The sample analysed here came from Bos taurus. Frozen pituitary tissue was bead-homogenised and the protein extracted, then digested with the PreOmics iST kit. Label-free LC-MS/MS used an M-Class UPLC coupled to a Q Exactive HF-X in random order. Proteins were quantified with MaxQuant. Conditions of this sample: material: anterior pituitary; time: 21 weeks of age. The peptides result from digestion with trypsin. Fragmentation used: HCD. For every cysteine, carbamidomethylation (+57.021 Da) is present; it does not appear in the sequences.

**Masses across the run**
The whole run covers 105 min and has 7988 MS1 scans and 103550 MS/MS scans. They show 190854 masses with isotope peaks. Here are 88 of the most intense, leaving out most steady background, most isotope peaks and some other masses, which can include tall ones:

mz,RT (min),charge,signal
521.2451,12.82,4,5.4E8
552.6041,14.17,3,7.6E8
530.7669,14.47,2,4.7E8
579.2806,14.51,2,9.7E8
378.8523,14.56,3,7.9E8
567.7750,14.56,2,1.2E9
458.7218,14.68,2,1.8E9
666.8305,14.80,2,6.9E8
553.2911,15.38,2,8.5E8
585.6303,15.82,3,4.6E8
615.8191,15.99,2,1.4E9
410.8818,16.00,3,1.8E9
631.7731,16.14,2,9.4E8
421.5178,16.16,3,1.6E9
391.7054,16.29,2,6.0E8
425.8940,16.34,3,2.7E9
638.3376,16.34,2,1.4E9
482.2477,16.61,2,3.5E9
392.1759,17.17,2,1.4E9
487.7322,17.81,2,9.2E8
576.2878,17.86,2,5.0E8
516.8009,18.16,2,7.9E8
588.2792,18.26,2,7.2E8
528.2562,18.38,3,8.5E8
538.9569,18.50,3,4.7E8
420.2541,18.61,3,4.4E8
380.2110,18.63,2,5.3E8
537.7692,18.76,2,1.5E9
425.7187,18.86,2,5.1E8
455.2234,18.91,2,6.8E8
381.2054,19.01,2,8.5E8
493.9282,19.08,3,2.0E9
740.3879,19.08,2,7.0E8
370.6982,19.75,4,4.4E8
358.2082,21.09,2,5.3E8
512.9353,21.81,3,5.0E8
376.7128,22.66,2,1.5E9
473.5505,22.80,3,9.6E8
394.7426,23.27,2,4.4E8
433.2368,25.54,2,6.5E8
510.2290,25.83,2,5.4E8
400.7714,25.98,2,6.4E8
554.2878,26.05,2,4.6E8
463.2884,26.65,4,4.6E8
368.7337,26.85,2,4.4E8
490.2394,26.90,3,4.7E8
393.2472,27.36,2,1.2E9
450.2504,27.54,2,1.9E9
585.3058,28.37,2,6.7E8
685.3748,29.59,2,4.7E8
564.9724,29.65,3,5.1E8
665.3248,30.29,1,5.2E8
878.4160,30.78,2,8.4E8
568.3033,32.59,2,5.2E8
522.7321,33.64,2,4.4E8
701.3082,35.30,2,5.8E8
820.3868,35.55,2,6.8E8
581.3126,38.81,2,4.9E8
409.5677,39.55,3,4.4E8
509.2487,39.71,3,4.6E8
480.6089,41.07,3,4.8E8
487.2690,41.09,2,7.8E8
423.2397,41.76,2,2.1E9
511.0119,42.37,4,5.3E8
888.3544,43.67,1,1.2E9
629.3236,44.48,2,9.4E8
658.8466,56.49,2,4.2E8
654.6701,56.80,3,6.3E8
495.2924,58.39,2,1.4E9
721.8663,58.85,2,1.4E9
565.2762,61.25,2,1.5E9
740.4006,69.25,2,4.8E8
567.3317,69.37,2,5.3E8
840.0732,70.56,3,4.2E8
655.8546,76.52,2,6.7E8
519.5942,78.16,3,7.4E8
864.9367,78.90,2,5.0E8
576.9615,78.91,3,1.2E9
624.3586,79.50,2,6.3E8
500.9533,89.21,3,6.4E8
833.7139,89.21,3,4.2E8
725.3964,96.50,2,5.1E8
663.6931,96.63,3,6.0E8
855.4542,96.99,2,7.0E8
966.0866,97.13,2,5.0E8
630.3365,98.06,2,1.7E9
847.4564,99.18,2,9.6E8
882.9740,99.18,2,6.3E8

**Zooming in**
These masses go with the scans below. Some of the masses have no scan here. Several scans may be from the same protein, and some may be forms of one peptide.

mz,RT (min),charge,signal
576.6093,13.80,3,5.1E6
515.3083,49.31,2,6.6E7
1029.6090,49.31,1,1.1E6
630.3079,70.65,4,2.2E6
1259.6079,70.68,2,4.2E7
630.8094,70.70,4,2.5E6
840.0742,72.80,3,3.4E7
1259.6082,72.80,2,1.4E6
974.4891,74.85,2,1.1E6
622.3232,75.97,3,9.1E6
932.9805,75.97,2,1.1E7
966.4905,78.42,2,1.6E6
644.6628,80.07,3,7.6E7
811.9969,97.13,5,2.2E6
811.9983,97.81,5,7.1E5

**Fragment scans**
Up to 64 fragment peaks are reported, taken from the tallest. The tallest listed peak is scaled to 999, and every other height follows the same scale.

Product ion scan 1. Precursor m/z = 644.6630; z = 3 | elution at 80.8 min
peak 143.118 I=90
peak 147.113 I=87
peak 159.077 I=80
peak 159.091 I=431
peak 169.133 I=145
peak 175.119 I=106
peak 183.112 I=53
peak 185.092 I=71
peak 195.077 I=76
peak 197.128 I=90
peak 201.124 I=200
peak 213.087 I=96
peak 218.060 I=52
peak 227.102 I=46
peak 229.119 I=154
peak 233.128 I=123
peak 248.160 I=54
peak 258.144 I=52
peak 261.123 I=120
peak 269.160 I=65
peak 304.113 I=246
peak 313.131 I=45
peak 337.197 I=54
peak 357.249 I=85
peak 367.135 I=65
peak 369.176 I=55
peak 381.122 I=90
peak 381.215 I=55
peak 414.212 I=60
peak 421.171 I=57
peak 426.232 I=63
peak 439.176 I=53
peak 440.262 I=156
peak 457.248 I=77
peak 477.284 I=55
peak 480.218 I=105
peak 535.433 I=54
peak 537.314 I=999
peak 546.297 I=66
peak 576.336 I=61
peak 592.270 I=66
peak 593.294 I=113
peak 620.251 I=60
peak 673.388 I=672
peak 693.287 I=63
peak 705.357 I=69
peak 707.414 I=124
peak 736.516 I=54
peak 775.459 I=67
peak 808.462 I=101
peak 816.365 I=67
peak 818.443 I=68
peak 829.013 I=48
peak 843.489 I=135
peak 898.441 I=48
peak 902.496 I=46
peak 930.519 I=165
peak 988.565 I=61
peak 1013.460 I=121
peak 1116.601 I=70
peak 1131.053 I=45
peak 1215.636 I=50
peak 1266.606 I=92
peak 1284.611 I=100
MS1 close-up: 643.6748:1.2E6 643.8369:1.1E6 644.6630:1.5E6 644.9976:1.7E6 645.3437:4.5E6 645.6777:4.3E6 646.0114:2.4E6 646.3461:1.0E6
Call: ETEPYPVWSGLPSLQTK
Assignment confidence: 0.99
Peak assignments: 147.113 y1 | 159.091 immonium W | 213.087 b2-H2O | 248.160 y2 | 258.144 int SGL | 337.197 y6^2 | 426.232 int PSLQ | 439.176 b4-H2O | 457.248 y9-NH3^2 | 576.336 y5 | 620.251 b5 | 673.388 y6 | 816.365 b7 | 843.489 y8 | 930.519 y9 | 1116.601 y10
Likely co-fragmented peptide: DNHLLGTFDLTGIPPAPR, charge 3, m/z 645.34; its peaks: 175.119 y1 | 367.135 b3 | 440.262 y4 | 480.218 b4 | 537.314 y5 | 707.414 y7 | 808.462 y8 | 898.441 b8 | 1013.460 b9 | 1284.611 b12

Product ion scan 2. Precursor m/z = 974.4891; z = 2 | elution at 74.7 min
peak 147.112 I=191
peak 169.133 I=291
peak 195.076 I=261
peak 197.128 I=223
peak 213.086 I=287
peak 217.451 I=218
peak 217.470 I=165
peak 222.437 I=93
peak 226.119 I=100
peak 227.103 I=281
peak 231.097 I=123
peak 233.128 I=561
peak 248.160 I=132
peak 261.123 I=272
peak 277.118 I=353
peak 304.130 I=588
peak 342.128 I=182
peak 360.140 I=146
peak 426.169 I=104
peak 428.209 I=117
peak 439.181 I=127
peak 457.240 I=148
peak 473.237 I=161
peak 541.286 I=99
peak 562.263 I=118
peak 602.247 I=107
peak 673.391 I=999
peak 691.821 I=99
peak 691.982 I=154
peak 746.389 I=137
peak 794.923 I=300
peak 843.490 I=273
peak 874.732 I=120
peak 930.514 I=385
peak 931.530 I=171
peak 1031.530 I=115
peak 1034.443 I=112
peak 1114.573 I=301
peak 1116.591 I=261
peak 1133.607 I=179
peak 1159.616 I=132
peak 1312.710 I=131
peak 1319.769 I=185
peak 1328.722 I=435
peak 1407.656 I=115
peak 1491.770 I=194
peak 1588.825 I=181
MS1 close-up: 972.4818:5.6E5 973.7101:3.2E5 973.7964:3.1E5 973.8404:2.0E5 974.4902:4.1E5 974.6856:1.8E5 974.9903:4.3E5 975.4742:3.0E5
Compared with scan 1, this peptide measures about 16.00 Da heavier. Recurring here: scan 1's y1, y2, y6, y8, y9 and y10.
Call: ETEPYP[Oxidation]VWSGLPSLQTK
Assignment confidence: 0.70
Peak assignments: 147.112 y1 | 213.086 b2-H2O | 227.103 int EP | 231.097 b2 | 233.128 int PY-CO | 248.160 y2 | 261.123 int PY | 277.118 int YP[Oxidation] | 342.128 b3-H2O | 360.140 b3 | 439.181 b4-H2O | 473.237 int PYP[Oxidation]V | 562.263 int YP[Oxidation]VW | 602.247 b5-H2O | 673.391 y6 | 746.389 y13^2 | 794.923 y14^2 | 843.490 y8 | 930.514 y9 | 1116.591 y10 | 1328.722 y12 | 1491.770 y13 | 1588.825 y14

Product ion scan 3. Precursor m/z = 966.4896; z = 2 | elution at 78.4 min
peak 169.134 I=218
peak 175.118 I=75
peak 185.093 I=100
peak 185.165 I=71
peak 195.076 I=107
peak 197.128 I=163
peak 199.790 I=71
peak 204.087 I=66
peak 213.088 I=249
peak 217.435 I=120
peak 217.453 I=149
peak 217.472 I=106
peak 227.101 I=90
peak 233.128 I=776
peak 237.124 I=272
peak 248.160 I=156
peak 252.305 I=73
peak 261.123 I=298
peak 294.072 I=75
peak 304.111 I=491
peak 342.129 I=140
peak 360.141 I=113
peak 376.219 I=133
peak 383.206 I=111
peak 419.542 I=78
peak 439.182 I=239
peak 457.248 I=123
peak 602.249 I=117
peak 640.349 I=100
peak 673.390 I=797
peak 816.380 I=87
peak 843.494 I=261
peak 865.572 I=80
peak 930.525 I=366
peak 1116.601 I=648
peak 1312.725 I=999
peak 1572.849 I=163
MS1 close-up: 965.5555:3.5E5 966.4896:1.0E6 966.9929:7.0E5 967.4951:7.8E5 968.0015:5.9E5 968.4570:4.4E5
The same neutral mass as scan 1, at another charge, but 2 min earlier. Recurring here: scan 1's b7, y2, y6, y8, y9 and y10.
Call: ETEPYPVWSGLPSLQTK
Assignment confidence: 0.99
Peak assignments: 169.134 int PV-CO | 185.093 int PS | 197.128 int PV | 213.088 b2-H2O | 227.101 int EP | 233.128 int PY-CO | 248.160 y2 | 261.123 int PY | 342.129 b3-H2O | 360.141 b3 | 376.219 y3 | 383.206 int PVW | 439.182 b4-H2O | 457.248 y9-NH3^2 | 602.249 b5-H2O | 640.349 int PVWSGL | 673.390 y6 | 816.380 b7 | 843.494 y8 | 930.525 y9 | 1116.601 y10 | 1312.725 y12 | 1572.849 y14

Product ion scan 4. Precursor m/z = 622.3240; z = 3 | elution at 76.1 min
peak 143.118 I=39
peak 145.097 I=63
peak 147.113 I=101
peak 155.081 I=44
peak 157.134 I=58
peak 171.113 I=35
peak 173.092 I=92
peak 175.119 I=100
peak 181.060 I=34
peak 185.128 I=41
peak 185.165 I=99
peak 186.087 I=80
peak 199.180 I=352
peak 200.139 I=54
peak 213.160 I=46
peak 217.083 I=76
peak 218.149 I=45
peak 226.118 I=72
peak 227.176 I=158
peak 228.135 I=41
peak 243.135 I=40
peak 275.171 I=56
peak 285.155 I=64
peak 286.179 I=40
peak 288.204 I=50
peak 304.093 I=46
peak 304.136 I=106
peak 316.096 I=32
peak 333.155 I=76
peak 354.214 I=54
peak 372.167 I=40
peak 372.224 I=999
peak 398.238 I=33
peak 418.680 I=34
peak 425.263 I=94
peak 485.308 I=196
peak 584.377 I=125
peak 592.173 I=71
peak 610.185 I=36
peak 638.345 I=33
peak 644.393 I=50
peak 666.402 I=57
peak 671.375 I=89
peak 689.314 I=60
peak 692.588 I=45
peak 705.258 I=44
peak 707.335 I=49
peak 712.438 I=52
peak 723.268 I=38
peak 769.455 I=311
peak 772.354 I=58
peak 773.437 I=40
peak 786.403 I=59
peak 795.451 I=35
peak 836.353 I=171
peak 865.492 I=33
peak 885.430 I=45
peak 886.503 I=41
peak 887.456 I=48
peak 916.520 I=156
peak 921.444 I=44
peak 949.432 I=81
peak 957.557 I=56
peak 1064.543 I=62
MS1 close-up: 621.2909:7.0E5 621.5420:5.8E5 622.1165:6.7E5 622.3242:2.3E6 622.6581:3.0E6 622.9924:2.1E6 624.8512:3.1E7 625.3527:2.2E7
Call: LLEGM[Oxidation]EM[Oxidation]IFGQVIPGAK
Assignment confidence: 0.99
Peak assignments: 147.113 y1 | 155.081 int PG | 185.165 int VI-CO | 186.087 int GQ | 199.180 a2 | 200.139 y2-H2O | 213.160 int VI | 218.149 y2 | 226.118 int PGA | 227.176 b2 | 228.135 int QV | 243.135 int LE | 275.171 y3 | 285.155 int GQV | 333.155 int FGQ | 354.214 y4-H2O | 372.224 y4 | 398.238 int GQVI | 485.308 y5 | 584.377 y6 | 689.314 b6 | 712.438 y7 | 769.455 y8 | 772.354 b7-CH4SO | 836.353 b7 | 916.520 y9 | 921.444 a8 | 949.432 b8

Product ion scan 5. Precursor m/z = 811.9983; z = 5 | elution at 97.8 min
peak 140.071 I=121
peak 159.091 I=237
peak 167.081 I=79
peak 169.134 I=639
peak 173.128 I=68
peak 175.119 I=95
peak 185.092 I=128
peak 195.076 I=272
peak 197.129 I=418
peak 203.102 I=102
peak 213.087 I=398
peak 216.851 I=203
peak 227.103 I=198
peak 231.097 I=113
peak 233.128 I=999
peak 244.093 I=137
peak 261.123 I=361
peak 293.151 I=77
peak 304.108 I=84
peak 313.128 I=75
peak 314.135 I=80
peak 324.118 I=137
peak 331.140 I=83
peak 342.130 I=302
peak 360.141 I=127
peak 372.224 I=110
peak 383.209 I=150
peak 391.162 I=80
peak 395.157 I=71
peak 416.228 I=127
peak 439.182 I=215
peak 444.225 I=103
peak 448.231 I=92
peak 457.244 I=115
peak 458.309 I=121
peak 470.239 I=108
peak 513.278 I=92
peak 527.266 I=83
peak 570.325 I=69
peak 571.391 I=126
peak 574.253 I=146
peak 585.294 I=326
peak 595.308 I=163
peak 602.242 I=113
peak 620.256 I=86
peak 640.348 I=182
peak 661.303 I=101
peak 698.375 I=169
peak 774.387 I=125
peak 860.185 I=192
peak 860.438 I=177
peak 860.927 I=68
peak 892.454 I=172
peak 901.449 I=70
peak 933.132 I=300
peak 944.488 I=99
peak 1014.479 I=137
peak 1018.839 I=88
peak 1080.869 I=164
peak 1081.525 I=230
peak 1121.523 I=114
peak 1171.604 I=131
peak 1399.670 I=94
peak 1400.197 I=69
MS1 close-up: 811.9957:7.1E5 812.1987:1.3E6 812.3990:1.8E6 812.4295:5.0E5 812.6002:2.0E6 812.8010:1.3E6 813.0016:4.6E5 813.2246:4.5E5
Call: ETEPYPVWSGLPSLQTKDEDARYSAFYNLLHCLR
Assignment confidence: 0.90
Peak assignments: 159.091 immonium W | 175.119 y1 | 203.102 a2 | 213.087 b2-H2O | 231.097 b2 | 293.151 y4^2 | 313.128 int WSG-H2O | 331.140 int WSG | 342.130 b3-H2O | 360.141 b3 | 383.209 int PVW | 439.182 b4-H2O | 444.225 int WSGL | 448.231 y3 | 457.244 int PYPV | 470.239 int PVWS | 585.294 y4 | 595.308 y14^3 | 602.242 b5-H2O | 620.256 b5 | 640.348 int PVWSGL | 698.375 y5 | 892.454 y14^2 | 933.132 y23^3 | 1014.479 y16^2 | 1018.839 y26^3 | 1080.869 y27^3

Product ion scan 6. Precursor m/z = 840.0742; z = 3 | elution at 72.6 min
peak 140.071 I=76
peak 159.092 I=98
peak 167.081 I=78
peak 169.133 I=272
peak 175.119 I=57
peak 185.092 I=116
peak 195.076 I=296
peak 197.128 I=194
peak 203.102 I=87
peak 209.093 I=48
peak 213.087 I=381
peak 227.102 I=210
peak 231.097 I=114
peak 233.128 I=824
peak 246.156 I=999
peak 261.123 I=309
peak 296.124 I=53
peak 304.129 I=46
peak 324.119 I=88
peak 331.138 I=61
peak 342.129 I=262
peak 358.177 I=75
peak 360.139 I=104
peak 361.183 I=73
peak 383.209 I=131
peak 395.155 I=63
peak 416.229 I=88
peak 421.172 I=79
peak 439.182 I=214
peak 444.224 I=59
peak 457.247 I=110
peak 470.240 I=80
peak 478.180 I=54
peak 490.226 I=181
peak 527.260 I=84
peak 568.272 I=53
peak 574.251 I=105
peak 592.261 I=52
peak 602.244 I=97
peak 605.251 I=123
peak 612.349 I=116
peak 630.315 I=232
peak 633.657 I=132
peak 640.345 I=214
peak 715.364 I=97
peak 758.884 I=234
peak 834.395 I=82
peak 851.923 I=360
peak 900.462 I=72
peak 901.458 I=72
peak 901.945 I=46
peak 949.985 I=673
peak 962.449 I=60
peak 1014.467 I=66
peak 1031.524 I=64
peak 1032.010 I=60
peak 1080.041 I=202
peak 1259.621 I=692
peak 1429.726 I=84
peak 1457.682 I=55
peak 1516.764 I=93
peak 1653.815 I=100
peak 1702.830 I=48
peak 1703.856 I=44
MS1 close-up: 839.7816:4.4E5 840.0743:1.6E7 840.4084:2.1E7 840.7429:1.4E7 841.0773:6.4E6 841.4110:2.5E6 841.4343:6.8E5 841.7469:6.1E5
Against scan 1, the neutral mass is about 586.23 Da heavier. Shifted by that mass, divided by the ion's charge: scan 1's y2 to 834.395 (y7 here), y6 to 1259.621 (y11 here), y6^2 to 630.315 (y11^2 here), y8 to 1429.726 (y13 here), y9 to 1516.764 (y14 here).
Call: ETEPYPVWSGLPSLQTKDEDAR
Assignment confidence: 0.99
Peak assignments: 159.092 immonium W | 167.081 int PS-H2O | 169.133 int PV-CO | 175.119 y1 | 185.092 int PS | 197.128 int PV | 203.102 a2 | 209.093 int EP-H2O | 213.087 b2-H2O | 227.102 int EP | 231.097 b2 | 233.128 int PY-CO | 246.156 y2 | 261.123 int PY | 331.138 int WSG | 342.129 b3-H2O | 358.177 int PYP | 360.139 b3 | 361.183 y3 | 383.209 int PVW | 439.182 b4-H2O | 444.224 int WSGL | 457.247 int PYPV | 470.240 int PVWS | 490.226 y4 | 527.260 int PVWSG | 602.244 b5-H2O | 605.251 y5 | 630.315 y11^2 | 640.345 int PVWSGL | 715.364 y13^2 | 758.884 y14^2 | 834.395 y7 | 851.923 y15^2 | 901.458 y16^2 | 949.985 y17^2 | 962.449 y8 | 1031.524 y18^2 | 1080.041 y19^2 | 1259.621 y11 | 1429.726 y13 | 1516.764 y14 | 1702.830 y15

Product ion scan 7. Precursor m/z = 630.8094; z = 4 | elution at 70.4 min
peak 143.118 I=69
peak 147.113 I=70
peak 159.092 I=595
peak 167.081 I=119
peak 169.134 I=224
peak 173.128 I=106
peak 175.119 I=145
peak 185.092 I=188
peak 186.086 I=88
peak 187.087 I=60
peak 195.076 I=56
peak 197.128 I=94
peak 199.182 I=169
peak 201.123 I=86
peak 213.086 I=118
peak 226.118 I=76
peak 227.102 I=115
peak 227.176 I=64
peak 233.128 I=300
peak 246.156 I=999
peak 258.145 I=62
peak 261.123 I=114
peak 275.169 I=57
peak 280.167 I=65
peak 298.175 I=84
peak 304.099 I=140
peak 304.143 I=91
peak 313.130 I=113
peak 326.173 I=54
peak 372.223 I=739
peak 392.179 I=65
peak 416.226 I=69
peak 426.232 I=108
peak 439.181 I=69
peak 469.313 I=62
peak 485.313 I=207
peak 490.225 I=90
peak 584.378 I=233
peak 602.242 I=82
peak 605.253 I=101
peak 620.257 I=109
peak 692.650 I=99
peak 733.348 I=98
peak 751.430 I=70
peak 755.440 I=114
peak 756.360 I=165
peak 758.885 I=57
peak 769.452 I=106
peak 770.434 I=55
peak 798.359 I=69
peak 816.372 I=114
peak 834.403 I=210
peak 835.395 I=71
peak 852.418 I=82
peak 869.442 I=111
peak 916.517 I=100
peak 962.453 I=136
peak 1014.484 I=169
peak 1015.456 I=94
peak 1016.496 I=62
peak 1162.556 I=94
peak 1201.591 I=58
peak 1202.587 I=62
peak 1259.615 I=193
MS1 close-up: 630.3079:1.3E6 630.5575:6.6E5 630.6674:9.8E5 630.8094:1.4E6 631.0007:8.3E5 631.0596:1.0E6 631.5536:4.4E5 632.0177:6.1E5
Call: ETEPYPVWSGLPSLQTKDEDAR selected as M+2
Assignment confidence: 0.99
Peak assignments: 159.092 immonium W | 175.119 y1 | 213.086 b2-H2O | 246.156 y2 | 258.145 int SGL | 280.167 int LPS-H2O | 298.175 int LPS | 426.232 int PSLQ | 439.181 b4-H2O | 490.225 y4 | 602.242 b5-H2O | 605.253 y5 | 620.257 b5 | 733.348 y6 | 758.885 y14^2 | 798.359 b7-H2O | 816.372 b7 | 834.403 y7 | 962.453 y8 | 1259.615 p^2

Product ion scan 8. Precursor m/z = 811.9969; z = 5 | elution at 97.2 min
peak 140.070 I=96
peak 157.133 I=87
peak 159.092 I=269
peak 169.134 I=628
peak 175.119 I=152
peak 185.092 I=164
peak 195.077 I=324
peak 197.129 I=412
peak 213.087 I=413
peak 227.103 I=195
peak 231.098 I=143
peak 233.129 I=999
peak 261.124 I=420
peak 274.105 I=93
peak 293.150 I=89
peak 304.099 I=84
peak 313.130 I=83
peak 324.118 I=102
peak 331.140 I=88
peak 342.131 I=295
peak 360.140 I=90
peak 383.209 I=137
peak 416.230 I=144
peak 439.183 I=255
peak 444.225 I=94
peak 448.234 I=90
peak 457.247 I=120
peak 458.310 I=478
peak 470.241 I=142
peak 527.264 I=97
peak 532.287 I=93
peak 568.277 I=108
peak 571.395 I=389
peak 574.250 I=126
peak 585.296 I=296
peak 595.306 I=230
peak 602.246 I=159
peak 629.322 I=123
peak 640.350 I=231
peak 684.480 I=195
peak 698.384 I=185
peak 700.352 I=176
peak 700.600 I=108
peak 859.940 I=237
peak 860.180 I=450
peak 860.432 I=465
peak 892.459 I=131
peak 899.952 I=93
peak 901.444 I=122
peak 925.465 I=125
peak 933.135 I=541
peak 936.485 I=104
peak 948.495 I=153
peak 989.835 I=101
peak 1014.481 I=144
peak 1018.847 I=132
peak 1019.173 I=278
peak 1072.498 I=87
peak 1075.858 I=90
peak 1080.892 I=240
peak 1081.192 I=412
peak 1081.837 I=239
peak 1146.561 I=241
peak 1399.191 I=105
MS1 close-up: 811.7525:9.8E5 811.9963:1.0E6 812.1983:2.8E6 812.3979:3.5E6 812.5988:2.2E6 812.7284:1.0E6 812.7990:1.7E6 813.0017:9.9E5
The same precursor as scan 5. The peaks in common include scan 5's y4, y4^2, y5, y14^2, y14^3, y16^2, y23^3 and y26^3.
Call: ETEPYPVWSGLPSLQTKDEDARYSAFYNLLHCLR
Assignment confidence: 0.90
Peak assignments: 159.092 immonium W | 175.119 y1 | 213.087 b2-H2O | 231.098 b2 | 293.150 y4^2 | 313.130 int WSG-H2O | 331.140 int WSG | 342.131 b3-H2O | 360.140 b3 | 383.209 int PVW | 439.183 b4-H2O | 444.225 int WSGL | 448.234 y3 | 457.247 int PYPV | 470.241 int PVWS | 527.264 int PVWSG | 568.277 y4-NH3 | 585.296 y4 | 595.306 y14^3 | 602.246 b5-H2O | 640.350 int PVWSGL | 698.384 y5 | 892.459 y14^2 | 933.135 y23^3 | 948.495 b17-H2O^2 | 989.835 y25^3 | 1014.481 y16^2 | 1018.847 y26^3 | 1019.173 y26^3 M+1 | 1399.191 y23^2

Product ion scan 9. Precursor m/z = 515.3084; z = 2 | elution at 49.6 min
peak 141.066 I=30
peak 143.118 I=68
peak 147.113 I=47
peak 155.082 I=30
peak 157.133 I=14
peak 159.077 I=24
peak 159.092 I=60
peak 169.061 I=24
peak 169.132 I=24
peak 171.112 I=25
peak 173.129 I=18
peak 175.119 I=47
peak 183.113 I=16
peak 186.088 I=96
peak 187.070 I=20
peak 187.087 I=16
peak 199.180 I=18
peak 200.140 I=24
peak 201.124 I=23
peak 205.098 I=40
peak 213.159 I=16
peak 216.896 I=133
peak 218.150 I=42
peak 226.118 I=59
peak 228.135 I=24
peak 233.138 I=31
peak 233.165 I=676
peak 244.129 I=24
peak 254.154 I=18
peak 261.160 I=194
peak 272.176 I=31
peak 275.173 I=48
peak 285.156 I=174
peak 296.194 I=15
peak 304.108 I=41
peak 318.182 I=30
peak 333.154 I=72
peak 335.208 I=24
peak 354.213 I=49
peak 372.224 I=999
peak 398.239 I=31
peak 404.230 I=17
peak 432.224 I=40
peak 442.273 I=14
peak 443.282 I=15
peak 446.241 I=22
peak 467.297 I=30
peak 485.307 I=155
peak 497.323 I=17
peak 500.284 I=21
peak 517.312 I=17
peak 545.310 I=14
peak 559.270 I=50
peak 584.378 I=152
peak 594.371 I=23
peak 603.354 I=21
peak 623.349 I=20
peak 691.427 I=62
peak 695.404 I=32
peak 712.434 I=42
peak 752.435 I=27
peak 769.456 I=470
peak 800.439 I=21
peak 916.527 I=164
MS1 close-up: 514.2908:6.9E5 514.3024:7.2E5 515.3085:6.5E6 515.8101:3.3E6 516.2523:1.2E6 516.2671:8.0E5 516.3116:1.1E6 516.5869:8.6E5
Compared with scan 4, this peptide measures about 835.35 Da lighter. Recurring here: scan 4's y2, y3, y4, y5, y6, y7, y8 and y9.
Call: IFGQVIPGAK
Assignment confidence: 0.99
Peak assignments: 147.113 y1 | 155.082 int PG | 186.088 int GQ | 200.140 y2-H2O | 201.124 y2-NH3 | 205.098 int FG | 213.159 int VI | 218.150 y2 | 226.118 int PGA | 228.135 int QV | 233.165 a2 | 261.160 b2 | 275.173 y3 | 285.156 int GQV | 318.182 b3 | 333.154 int FGQ | 354.213 y4-H2O | 372.224 y4 | 398.239 int GQVI | 432.224 int FGQV | 446.241 b4 | 485.307 y5 | 517.312 a5 | 545.310 b5 | 584.378 y6 | 695.404 y7-NH3 | 712.434 y7 | 752.435 y8-NH3 | 769.456 y8 | 916.527 y9

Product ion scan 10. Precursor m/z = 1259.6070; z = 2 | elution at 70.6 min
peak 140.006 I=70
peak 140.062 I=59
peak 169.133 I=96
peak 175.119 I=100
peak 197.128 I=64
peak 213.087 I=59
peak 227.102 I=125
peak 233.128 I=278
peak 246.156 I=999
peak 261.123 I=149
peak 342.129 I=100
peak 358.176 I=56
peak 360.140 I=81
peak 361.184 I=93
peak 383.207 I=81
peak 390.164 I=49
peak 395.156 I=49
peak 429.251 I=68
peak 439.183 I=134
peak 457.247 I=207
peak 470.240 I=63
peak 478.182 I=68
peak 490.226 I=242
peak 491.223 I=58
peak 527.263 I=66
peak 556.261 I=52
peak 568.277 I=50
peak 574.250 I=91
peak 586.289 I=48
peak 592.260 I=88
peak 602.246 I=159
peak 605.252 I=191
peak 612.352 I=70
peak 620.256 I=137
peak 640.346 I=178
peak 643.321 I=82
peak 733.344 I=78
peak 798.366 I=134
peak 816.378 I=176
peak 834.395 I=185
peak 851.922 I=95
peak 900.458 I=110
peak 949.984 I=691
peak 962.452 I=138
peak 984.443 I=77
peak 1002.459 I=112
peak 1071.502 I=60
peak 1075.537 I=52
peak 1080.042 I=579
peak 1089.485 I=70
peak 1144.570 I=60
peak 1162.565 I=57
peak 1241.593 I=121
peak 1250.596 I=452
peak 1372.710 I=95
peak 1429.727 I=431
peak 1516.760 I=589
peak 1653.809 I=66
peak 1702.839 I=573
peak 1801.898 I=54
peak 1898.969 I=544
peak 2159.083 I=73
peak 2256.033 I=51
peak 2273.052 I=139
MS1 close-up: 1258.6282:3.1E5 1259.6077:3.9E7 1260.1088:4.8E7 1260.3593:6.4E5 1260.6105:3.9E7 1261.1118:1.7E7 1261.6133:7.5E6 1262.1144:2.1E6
Same neutral mass as scan 6, in a different charge state, but 2 min earlier. The peaks in common include scan 6's y7, y8, y13, y14, y15, y15^2, y17^2 and y19^2.
Call: ETEPYPVWSGLPSLQTKDEDAR
Assignment confidence: 0.99
Peak assignments: 169.133 int PV-CO | 175.119 y1 | 197.128 int PV | 213.087 b2-H2O | 227.102 int EP | 233.128 int PY-CO | 246.156 y2 | 261.123 int PY | 342.129 b3-H2O | 358.176 int PYP | 360.140 b3 | 361.184 y3 | 383.207 int PVW | 390.164 int EPY | 439.183 b4-H2O | 457.247 int PYPV | 470.240 int PVWS | 490.226 y4 | 527.263 int PVWSG | 592.260 a5 | 602.246 b5-H2O | 605.252 y5 | 620.256 b5 | 640.346 int PVWSGL | 643.321 int PYPVW | 733.344 y6 | 798.366 b7-H2O | 816.378 b7 | 834.395 y7 | 851.922 y15^2 | 949.984 y17^2 | 962.452 y8 | 984.443 b8-H2O | 1002.459 b8 | 1075.537 y9 | 1080.042 y19^2 | 1089.485 b9 | 1144.570 y20^2 | 1162.565 y10 | 1241.593 b11-H2O | 1250.596 p-H2O^2 | 1372.710 y12 | 1429.727 y13 | 1516.760 y14 | 1702.839 y15 | 1801.898 y16 | 1898.969 y17 | 2159.083 y19 | 2256.033 b20-NH3 | 2273.052 b20

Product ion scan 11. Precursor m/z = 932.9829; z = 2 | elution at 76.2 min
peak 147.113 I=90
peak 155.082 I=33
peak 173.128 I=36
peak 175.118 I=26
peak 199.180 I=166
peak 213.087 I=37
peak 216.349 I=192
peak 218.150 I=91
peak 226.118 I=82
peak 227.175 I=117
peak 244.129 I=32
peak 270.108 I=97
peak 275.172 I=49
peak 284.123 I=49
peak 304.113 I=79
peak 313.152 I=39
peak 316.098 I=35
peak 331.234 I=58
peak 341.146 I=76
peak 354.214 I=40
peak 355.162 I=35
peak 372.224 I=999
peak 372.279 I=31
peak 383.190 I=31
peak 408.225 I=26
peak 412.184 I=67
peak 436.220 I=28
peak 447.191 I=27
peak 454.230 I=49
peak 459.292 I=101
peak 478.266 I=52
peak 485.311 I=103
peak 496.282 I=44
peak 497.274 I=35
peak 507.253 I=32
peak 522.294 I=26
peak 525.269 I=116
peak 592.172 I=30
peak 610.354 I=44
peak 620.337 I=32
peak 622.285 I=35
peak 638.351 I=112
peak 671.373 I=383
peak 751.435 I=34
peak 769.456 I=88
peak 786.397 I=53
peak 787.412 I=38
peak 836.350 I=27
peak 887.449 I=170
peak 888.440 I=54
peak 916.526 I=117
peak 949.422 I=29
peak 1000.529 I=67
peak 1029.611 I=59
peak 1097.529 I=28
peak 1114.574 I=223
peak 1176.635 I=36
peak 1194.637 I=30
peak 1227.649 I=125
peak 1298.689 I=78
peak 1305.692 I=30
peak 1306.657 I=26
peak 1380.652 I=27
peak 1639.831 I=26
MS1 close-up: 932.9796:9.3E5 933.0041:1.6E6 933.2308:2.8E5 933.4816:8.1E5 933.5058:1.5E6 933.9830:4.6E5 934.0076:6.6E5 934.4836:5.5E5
The same neutral mass as scan 4, at another charge and at about the same time. Recurring here: scan 4's b7, y1, y2, y3, y4, y5, y8 and y9.
Call: LLEGM[Oxidation]EM[Oxidation]IFGQVIPGAK
Assignment confidence: 0.99
Peak assignments: 147.113 y1 | 199.180 a2 | 218.150 y2 | 226.118 int PGA | 227.175 b2 | 275.172 y3 | 354.214 y4-H2O | 372.224 y4 | 447.191 int LEGM[Oxidation] | 485.311 y5 | 769.456 y8 | 836.350 b7 | 916.526 y9 | 1029.611 y10 | 1176.635 y11 | 1305.692 y12 | 1380.652 b12
Likely co-fragmented peptide: LLGPDAAINLTDPDGALAK, charge 2, m/z 933.00; its peaks: 331.234 y3 | 459.292 y5 | 638.351 b7 | 671.373 y7 | 751.435 b8 | 786.397 y8 | 887.449 y9 | 1000.529 y10 | 1114.574 y11 | 1194.637 b12 | 1298.689 y13

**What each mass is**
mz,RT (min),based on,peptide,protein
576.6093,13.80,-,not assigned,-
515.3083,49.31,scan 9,IFGQVIPGAK,PRL
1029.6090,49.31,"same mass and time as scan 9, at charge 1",IFGQVIPGAK,PRL
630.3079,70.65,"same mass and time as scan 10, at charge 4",ETEPYPVWSGLPSLQTKDEDAR,PRL
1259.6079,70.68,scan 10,ETEPYPVWSGLPSLQTKDEDAR,PRL
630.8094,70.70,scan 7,ETEPYPVWSGLPSLQTKDEDAR selected as M+2,PRL
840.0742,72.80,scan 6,ETEPYPVWSGLPSLQTKDEDAR,PRL
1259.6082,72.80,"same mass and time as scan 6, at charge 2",ETEPYPVWSGLPSLQTKDEDAR,PRL
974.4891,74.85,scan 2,ETEPYP[Oxidation]VWSGLPSLQTK (uncertain),"PRL, if the peptide is right"
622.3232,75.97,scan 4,LLEGM[Oxidation]EM[Oxidation]IFGQVIPGAK,PRL
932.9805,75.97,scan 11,LLEGM[Oxidation]EM[Oxidation]IFGQVIPGAK,PRL
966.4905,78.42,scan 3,ETEPYPVWSGLPSLQTK,PRL
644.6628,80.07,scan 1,ETEPYPVWSGLPSLQTK,PRL
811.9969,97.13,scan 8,ETEPYPVWSGLPSLQTKDEDARYSAFYNLLHCLR,PRL
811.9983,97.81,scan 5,ETEPYPVWSGLPSLQTKDEDARYSAFYNLLHCLR,PRL

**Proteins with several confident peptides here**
- Scans 1, 3, 4, 5, 6, 7, 8, 9, 10 and 11: 5 peptides of Prolactin (PRL, P01239). These scans cover residues 156-206 of its 229 residues. Scan 2 may belong here too.